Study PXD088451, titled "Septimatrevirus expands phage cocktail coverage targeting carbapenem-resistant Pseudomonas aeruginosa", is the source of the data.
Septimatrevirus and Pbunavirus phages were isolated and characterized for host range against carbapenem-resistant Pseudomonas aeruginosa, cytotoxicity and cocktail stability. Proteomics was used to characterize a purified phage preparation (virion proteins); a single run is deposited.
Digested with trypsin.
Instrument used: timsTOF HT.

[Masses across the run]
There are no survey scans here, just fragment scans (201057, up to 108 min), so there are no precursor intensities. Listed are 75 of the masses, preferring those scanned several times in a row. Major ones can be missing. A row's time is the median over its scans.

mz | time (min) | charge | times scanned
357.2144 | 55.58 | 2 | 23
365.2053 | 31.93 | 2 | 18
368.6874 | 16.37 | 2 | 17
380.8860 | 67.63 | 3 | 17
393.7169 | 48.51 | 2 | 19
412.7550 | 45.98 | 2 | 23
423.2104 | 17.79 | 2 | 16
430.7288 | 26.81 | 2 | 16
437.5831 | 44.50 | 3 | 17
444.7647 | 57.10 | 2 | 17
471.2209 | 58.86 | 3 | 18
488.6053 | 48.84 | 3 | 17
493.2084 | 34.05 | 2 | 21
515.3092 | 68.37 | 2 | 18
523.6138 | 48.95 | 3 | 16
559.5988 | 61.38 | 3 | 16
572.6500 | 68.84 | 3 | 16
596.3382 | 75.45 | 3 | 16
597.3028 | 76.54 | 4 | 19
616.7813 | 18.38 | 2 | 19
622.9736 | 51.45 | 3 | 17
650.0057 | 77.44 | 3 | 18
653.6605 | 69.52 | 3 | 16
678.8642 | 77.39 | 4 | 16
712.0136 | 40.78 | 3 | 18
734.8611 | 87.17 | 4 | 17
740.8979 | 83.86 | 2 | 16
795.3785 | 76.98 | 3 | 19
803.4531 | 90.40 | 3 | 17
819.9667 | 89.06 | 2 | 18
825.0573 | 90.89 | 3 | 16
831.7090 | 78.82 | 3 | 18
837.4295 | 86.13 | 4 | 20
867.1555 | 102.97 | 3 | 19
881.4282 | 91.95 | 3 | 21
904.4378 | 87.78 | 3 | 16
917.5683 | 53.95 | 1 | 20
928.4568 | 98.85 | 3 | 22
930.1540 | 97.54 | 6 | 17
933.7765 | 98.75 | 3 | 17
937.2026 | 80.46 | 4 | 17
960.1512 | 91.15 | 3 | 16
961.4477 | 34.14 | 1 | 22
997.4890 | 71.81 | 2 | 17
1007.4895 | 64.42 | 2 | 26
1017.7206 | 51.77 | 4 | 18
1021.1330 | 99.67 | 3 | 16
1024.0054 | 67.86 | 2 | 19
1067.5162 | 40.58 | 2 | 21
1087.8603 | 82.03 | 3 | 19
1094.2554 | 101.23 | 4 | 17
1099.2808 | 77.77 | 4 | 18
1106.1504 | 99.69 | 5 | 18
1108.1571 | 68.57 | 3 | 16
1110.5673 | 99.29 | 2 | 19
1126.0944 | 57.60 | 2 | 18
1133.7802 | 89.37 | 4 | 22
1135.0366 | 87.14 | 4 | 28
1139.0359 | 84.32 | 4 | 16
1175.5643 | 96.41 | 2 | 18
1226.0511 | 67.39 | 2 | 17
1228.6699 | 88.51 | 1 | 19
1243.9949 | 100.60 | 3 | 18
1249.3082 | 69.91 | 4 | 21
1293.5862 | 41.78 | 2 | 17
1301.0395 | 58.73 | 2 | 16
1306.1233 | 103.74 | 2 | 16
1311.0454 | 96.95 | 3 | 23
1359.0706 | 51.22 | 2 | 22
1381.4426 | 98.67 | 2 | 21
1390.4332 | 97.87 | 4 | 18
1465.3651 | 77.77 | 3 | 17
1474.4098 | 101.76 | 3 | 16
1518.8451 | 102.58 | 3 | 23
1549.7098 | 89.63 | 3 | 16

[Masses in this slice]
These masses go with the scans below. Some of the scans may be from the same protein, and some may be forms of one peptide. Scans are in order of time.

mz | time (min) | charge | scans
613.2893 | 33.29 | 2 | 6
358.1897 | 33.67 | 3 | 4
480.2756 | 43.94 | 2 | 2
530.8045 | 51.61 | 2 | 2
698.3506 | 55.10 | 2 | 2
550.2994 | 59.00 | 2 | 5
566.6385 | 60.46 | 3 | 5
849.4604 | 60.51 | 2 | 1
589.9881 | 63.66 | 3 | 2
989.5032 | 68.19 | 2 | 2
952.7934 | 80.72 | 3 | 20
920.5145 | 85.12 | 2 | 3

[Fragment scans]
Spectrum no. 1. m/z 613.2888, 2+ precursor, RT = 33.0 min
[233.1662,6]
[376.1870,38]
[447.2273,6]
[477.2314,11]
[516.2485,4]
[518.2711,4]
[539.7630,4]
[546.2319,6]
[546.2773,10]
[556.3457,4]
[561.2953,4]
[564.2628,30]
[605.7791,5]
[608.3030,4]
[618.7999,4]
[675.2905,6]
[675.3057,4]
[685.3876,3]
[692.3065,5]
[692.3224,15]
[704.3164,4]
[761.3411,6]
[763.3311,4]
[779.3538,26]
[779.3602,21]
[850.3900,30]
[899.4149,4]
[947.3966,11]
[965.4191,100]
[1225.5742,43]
Possible sequences:
* FLDASQSNTDK [0.99]
Marked peaks: y4+ = 477.2314, y5+ = 564.2628, y6+ = 692.3224, y7+ = 779.3538, y8+ = 850.3900, y9+ = 965.4191, b3+ = 376.1870, b4+ = 447.2273, y6-NH3+ = 675.2905, y7-H2O+ = 761.3411, b5-H2O+ = 516.2485, a2+ = 233.1662, p+ = 1225.5742

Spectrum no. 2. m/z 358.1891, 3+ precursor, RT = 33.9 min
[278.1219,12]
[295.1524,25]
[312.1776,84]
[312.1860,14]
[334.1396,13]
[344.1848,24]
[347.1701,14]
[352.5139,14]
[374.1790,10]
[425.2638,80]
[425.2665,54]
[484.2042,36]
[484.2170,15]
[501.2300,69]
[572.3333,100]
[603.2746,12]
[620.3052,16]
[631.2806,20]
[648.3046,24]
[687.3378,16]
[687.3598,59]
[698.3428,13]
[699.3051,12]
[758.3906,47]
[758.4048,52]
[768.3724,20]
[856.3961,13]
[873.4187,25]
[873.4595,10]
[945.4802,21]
Possible sequences:
* KADADFLHR [0.99]
Marked peaks: y2+ = 312.1776, y3+ = 425.2638, y4+ = 572.3333, y5+ = 687.3598, y5++ = 344.1848, y6+ = 758.3906, y7+ = 873.4187, b5+ = 501.2300, b6+ = 648.3046, y2-NH3+ = 295.1524, y7-NH3+ = 856.3961, b5-NH3+ = 484.2042, b6-NH3+ = 631.2806, a6+ = 620.3052, p-NH3+++ = 352.5139, int(ADF) = 334.1396

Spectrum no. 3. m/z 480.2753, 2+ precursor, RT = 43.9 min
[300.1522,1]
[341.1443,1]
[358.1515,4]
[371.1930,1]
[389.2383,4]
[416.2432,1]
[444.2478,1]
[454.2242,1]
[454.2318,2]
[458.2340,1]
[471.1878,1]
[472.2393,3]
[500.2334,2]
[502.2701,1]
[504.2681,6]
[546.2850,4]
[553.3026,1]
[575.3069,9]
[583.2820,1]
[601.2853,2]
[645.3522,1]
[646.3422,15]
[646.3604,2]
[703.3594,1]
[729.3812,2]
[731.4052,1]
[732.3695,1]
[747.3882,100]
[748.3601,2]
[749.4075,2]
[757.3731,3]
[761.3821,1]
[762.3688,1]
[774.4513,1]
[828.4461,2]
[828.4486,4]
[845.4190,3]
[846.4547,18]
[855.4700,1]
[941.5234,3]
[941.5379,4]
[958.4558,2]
Possible sequences:
* IVTAADLEK [0.99]
Marked peaks: y3+ = 389.2383, y4+ = 504.2681, y5+ = 575.3069, y6+ = 646.3422, y7+ = 747.3882, y8+ = 846.4547, y7-H2O+ = 729.3812, y8-H2O+ = 828.4461, b6-H2O+ = 553.3026, int(AADL) = 371.1930

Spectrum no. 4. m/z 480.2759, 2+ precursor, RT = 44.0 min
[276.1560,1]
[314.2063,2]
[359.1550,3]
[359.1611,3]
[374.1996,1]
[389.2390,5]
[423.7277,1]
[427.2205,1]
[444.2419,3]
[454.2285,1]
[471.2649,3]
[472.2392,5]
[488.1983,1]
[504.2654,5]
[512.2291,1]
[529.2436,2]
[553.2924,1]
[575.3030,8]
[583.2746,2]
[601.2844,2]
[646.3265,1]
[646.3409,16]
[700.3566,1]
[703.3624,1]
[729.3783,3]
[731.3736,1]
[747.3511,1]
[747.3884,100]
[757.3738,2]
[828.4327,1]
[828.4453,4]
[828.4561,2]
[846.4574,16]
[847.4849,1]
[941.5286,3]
The same precursor as scan 3 and at about the same time. The peaks in common include scan 3's y3+, y4+, y5+, y6+, y7+ and y8+.
Possible sequences:
* IVTAADLEK [0.99]
Marked peaks: y2+ = 276.1560, y3+ = 389.2390, y4+ = 504.2654, y5+ = 575.3030, y6+ = 646.3409, y7+ = 747.3884, y7++ = 374.1996, y8+ = 846.4574, y8++ = 423.7277, b3+ = 314.2063, y7-H2O+ = 729.3783, y8-H2O+ = 828.4453, b6-H2O+ = 553.2924, p-H2O++ = 471.2649, int(TAAD) = 359.1550

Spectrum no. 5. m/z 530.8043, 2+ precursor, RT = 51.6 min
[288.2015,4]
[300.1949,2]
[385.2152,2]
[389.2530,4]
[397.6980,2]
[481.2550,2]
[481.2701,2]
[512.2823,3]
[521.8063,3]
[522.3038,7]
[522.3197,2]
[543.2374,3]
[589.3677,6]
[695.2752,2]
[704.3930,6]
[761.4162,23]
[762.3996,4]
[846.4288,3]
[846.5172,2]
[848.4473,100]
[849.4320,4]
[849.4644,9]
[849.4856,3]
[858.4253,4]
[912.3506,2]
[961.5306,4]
Possible sequences:
* VISGDSLTLR [0.99]
Marked peaks: y2+ = 288.2015, y3+ = 389.2530, y5+ = 589.3677, y6+ = 704.3930, y7+ = 761.4162, y8+ = 848.4473, y9+ = 961.5306, y9++ = 481.2701, b3+ = 300.1949, p-H2O++ = 521.8063

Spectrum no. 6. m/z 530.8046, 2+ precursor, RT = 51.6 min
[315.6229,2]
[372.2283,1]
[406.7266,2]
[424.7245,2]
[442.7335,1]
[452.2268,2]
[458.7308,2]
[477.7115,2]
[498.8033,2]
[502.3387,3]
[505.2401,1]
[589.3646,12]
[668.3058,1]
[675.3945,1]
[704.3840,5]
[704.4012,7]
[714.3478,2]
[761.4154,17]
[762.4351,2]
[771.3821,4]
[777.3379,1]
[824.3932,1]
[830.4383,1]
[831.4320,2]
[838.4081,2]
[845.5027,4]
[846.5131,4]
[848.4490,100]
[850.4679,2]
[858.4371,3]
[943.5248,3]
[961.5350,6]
Same precursor as scan 5 and at about the same time. Shared peaks include scan 5's y5+, y6+, y7+, y8+ and y9+.
Possible sequences:
* VISGDSLTLR [0.99]
Marked peaks: y4+ = 502.3387, y5+ = 589.3646, y6+ = 704.4012, y7+ = 761.4154, y8+ = 848.4490, y8++ = 424.7245, y9+ = 961.5350, y3-NH3+ = 372.2283, y8-H2O+ = 830.4383, y8-NH3+ = 831.4320, y9-H2O+ = 943.5248

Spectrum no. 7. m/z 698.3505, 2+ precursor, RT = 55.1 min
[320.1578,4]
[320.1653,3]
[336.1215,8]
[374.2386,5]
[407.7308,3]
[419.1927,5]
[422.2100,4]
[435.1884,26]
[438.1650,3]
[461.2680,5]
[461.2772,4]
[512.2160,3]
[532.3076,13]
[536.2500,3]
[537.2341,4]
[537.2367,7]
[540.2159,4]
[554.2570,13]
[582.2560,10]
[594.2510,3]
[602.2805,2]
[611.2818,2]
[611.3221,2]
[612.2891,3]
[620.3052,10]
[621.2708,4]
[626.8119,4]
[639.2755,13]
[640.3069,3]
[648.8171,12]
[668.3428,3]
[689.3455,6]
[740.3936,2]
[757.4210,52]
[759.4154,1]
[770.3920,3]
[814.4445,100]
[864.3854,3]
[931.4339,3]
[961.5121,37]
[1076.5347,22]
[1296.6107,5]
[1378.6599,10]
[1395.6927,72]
Possible sequences:
* VGYDFGPQASNLK [0.99]
Marked peaks: y3+ = 374.2386, y4+ = 461.2680, y5+ = 532.3076, y7+ = 757.4210, y8+ = 814.4445, y8++ = 407.7308, y9+ = 961.5121, y10+ = 1076.5347, y11++ = 620.3052, y12+ = 1296.6107, y12++ = 648.8171, b3+ = 320.1578, b4+ = 435.1884, b5+ = 582.2560, b6+ = 639.2755, b8+ = 864.3854, y7-NH3+ = 740.3936, y12-NH3++ = 640.3069, b6-H2O+ = 621.2708, a5+ = 554.2570, a6+ = 611.2818, p-H2O++ = 689.3455, p+ = 1395.6927, int(GYD) = 336.1215

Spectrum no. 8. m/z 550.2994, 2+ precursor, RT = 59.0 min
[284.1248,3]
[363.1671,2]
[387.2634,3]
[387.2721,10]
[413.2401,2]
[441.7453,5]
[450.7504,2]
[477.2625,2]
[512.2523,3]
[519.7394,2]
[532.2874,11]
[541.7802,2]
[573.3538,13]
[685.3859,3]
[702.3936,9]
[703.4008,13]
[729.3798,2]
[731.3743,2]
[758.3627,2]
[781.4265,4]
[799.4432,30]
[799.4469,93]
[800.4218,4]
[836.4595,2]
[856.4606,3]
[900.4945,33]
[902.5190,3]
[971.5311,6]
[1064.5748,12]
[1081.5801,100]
Possible sequences:
* QATPEWVLR [0.99]
Marked peaks: y3+ = 387.2721, y4+ = 573.3538, y5+ = 702.3936, y6+ = 799.4469, y7+ = 900.4945, y7++ = 450.7504, y8+ = 971.5311, y7-H2O++ = 441.7453, y8-H2O++ = 477.2625, b3-NH3+ = 284.1248, p-NH3++ = 541.7802, int(PEWV) = 512.2523

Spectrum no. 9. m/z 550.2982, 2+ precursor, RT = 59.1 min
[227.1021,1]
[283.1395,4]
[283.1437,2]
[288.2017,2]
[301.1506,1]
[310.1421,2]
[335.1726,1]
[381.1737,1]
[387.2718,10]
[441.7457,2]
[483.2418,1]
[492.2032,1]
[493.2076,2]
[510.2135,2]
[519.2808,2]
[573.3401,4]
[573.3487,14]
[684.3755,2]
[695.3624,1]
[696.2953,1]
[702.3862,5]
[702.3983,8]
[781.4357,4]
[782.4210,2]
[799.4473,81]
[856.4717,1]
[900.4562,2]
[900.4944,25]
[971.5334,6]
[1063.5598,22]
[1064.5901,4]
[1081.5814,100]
The same precursor as scan 8 and at about the same time. The peaks in common include that scan's y3+, y4+, y5+, y6+, y7+ and y8+.
Possible sequences:
* QATPEWVLR [0.99]
Marked peaks: y2+ = 288.2017, y3+ = 387.2718, y4+ = 573.3487, y5+ = 702.3983, y6+ = 799.4473, y7+ = 900.4944, y8+ = 971.5334, b3+ = 301.1506, y6-H2O+ = 781.4357, y6-NH3+ = 782.4210, y7-H2O++ = 441.7457, b3-H2O+ = 283.1395, b4-NH3+ = 381.1737, b6-NH3+ = 696.2953, int(PE) = 227.1021

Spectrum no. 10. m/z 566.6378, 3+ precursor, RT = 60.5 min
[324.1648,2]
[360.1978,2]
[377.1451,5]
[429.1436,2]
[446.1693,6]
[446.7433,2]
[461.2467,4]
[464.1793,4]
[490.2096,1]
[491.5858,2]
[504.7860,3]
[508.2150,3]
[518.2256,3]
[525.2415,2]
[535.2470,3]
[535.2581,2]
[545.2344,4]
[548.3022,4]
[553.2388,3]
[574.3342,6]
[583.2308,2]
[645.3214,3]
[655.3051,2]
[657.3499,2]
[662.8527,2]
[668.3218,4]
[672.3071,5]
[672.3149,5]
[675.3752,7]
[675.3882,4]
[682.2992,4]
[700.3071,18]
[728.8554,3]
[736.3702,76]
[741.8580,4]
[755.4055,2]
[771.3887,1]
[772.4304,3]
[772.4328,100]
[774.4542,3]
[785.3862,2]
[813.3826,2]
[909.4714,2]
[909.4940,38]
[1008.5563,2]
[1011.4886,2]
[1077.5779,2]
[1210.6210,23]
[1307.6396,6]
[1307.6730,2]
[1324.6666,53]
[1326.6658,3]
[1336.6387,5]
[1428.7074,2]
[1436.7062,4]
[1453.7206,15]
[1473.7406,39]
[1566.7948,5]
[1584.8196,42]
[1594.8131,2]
Possible sequences:
* LLFNDSVHPTITGQR [0.99]
Marked peaks: y3+ = 360.1978, y4+ = 461.2467, y5+ = 574.3342, y6+ = 675.3752, y7+ = 772.4304, y8+ = 909.4940, y9+ = 1008.5563, y9++ = 504.7860, y10++ = 548.3022, y11+ = 1210.6210, y12+ = 1324.6666, y13++ = 736.3702, y14+ = 1584.8196, y7-NH3+ = 755.4055, y8-NH3++ = 446.7433, y10-H2O+ = 1077.5779, y12-NH3+ = 1307.6396, y13-H2O+ = 1453.7206, y14-H2O+ = 1566.7948, int(SVH) = 324.1648, int(FND) = 377.1451, int(FNDS) = 464.1793

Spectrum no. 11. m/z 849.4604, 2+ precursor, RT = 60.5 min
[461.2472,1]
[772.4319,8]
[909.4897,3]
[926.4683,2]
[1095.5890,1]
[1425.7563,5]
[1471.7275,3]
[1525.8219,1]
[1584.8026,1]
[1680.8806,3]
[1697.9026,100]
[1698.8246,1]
The same neutral mass as scan 10, in a different charge state and at about the same time. The peaks in common include scan 10's y4+, y7+, y8+ and y14+.
Possible sequences:
* LLFNDSVHPTITGQR [0.90]
Marked peaks: y4+ = 461.2472, y7+ = 772.4319, y8+ = 909.4897, y10+ = 1095.5890, y13+ = 1471.7275, y14+ = 1584.8026, b8+ = 926.4683, p+ = 1697.9026

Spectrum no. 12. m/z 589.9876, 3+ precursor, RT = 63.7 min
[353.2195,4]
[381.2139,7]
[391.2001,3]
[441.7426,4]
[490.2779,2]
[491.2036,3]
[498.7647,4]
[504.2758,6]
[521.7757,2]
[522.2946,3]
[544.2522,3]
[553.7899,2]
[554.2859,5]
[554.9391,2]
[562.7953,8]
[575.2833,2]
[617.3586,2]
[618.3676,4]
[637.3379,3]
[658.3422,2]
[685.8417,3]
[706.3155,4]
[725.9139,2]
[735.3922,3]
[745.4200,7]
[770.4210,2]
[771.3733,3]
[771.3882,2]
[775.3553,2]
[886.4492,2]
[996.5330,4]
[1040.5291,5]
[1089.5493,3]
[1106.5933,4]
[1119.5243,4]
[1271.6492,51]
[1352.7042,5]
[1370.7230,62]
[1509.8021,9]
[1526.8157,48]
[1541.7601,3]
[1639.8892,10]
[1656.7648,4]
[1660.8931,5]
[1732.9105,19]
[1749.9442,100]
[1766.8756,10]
Possible sequences:
* QIGVVFQNHQLLTDR [0.99]
Marked peaks: y3+ = 391.2001, y4+ = 504.2758, y5+ = 617.3586, y6+ = 745.4200, y7++ = 441.7426, y8+ = 996.5330, y8++ = 498.7647, y9++ = 562.7953, y10+ = 1271.6492, y11+ = 1370.7230, y12++ = 735.3922, y13+ = 1526.8157, y14+ = 1639.8892, y9-H2O++ = 553.7899, y9-NH3++ = 554.2859, y11-H2O+ = 1352.7042, y13-NH3+ = 1509.8021, b4-NH3+ = 381.2139

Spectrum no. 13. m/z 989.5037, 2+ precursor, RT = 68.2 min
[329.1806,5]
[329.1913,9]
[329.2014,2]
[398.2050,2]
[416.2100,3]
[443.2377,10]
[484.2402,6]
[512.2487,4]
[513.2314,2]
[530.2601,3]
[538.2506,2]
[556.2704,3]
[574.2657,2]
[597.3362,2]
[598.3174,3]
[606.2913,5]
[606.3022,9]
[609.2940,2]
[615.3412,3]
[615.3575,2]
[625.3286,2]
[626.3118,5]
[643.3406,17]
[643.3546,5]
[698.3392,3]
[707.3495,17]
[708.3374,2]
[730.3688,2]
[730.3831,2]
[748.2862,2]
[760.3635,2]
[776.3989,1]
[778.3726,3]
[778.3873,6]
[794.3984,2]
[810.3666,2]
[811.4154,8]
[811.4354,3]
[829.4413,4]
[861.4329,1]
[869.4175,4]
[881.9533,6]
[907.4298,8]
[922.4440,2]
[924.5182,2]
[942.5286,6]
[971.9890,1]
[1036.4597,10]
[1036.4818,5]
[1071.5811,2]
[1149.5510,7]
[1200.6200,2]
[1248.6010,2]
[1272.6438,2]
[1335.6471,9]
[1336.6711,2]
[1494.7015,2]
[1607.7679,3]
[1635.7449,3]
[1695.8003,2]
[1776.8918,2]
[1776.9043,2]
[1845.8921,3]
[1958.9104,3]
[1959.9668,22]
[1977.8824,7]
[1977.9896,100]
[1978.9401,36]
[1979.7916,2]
Possible sequences:
* SQISNISVIEEATYNPGR [0.99]
Marked peaks: y3+ = 329.1913, y4+ = 443.2377, y5+ = 606.3022, y6+ = 707.3495, y7+ = 778.3873, y8+ = 907.4298, y9+ = 1036.4597, y10+ = 1149.5510, y11+ = 1248.6010, y12+ = 1335.6471, y16++ = 881.9533, b3+ = 329.1806, b4+ = 416.2100, b5+ = 530.2601, b6+ = 643.3406, b7+ = 730.3688, b8+ = 829.4413, b9+ = 942.5286, b10+ = 1071.5811, b11+ = 1200.6200, y7-H2O+ = 760.3635, b4-H2O+ = 398.2050, b5-H2O+ = 512.2487, b5-NH3+ = 513.2314, b6-H2O+ = 625.3286, b6-NH3+ = 626.3118, b8-H2O+ = 811.4354, b9-H2O+ = 924.5182, p+ = 1977.9896

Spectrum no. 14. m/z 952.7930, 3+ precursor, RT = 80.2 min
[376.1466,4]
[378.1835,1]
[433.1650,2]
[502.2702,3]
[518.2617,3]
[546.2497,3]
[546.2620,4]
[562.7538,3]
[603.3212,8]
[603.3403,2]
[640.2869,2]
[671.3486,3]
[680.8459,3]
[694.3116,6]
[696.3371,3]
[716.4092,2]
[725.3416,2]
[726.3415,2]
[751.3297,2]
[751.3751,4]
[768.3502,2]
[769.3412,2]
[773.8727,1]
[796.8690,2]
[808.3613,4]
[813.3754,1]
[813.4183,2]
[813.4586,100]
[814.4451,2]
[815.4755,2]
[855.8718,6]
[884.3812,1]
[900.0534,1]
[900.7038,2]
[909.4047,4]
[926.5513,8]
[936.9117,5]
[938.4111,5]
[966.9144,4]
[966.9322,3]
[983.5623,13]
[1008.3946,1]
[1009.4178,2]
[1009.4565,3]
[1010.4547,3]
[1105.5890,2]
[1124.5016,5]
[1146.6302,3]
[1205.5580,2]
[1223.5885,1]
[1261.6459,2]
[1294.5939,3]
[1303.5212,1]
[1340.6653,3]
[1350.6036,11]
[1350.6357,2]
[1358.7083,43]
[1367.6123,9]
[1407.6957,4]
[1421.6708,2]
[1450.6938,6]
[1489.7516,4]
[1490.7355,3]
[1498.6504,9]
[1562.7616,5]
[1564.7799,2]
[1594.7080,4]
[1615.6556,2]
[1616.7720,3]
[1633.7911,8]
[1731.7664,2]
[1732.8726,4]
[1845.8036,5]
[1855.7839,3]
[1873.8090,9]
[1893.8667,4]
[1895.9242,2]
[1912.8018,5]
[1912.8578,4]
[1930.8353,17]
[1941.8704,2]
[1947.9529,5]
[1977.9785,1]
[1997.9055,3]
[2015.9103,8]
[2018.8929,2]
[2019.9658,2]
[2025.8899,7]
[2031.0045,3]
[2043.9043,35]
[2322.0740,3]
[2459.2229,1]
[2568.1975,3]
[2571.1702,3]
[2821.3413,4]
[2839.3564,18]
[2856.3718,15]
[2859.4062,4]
Possible sequences:
* ATLSYYHLSTDDMPDYGLPLTNVNR [0.99]
Marked peaks: y4+ = 502.2702, y5+ = 603.3212, y6+ = 716.4092, y7+ = 813.4586, y8+ = 926.5513, y9+ = 983.5623, y10+ = 1146.6302, y11+ = 1261.6459, y12+ = 1358.7083, y13+ = 1489.7516, y22+ = 2571.1702, b12+ = 1367.6123, b13+ = 1498.6504, b15++ = 855.8718, b16+ = 1873.8090, b17+ = 1930.8353, b18+ = 2043.9043, b23+ = 2568.1975, y12-NH3++ = 671.3486, b5-H2O+ = 518.2617, b16-H2O+ = 1855.7839, b17-H2O+ = 1912.8018, b18-H2O+ = 2025.8899, a16+ = 1845.8036, a18+ = 2015.9103, p+ = 2856.3718
Likely co-fragmented peptide: FTFAQGVDANNNAVIAVNTTNPDGSYR (3+, m/z 952.79): y6+ = 694.3116, b7+ = 751.3751, y7+ = 808.3613, y8+ = 909.4047, y9+ = 1010.4547, y10+ = 1124.5016, b13+ = 1350.6036, y13+ = 1407.6957, b15+ = 1562.7616, b16+ = 1633.7911, b17+ = 1732.8726, b19+ = 1947.9529

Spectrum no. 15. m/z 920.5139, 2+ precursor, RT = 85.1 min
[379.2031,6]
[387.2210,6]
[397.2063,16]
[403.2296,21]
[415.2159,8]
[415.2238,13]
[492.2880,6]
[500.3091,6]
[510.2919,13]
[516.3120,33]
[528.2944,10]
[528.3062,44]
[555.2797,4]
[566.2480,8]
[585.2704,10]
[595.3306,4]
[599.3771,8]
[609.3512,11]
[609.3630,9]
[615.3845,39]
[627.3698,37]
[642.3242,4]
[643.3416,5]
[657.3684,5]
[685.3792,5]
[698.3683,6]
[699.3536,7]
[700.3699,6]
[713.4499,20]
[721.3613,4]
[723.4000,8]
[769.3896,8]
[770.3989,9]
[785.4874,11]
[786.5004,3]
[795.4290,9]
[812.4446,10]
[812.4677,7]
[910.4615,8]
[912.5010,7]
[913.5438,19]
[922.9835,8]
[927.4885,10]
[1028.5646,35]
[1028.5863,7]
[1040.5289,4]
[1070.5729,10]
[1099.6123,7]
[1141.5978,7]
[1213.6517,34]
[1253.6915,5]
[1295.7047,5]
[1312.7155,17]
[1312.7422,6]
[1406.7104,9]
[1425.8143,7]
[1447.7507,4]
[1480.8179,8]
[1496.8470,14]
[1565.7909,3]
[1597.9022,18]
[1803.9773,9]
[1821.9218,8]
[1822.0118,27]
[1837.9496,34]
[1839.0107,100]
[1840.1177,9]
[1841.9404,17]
Possible sequences:
* ELTALVNADQAVVLDIR [0.99]
Marked peaks: y3+ = 403.2296, y4+ = 516.3120, y5+ = 615.3845, y7+ = 785.4874, y8+ = 913.5438, y9+ = 1028.5646, y10+ = 1099.6123, y11+ = 1213.6517, y12+ = 1312.7155, y13+ = 1425.8143, y14+ = 1496.8470, y15+ = 1597.9022, b4+ = 415.2159, b5+ = 528.3062, b6+ = 627.3698, b8+ = 812.4446, b9+ = 927.4885, y12-NH3+ = 1295.7047, b4-H2O+ = 397.2063, b5-H2O+ = 510.2919, b6-H2O+ = 609.3630, b7-H2O+ = 723.4000, b8-NH3+ = 795.4290, b9-NH3+ = 910.4615, a4+ = 387.2210, a5+ = 500.3091, a6+ = 599.3771

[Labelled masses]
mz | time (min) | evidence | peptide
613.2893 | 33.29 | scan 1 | FLDASQSNTDK
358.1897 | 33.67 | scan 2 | KADADFLHR
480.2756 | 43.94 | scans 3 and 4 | IVTAADLEK
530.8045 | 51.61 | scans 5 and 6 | VISGDSLTLR
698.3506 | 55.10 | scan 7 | VGYDFGPQASNLK
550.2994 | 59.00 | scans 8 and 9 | QATPEWVLR
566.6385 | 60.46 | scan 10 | LLFNDSVHPTITGQR
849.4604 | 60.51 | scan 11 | LLFNDSVHPTITGQR
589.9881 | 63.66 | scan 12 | QIGVVFQNHQLLTDR
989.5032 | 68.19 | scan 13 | SQISNISVIEEATYNPGR
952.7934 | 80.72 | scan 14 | ATLSYYHLSTDDMPDYGLPLTNVNR
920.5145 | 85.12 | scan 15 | ELTALVNADQAVVLDIR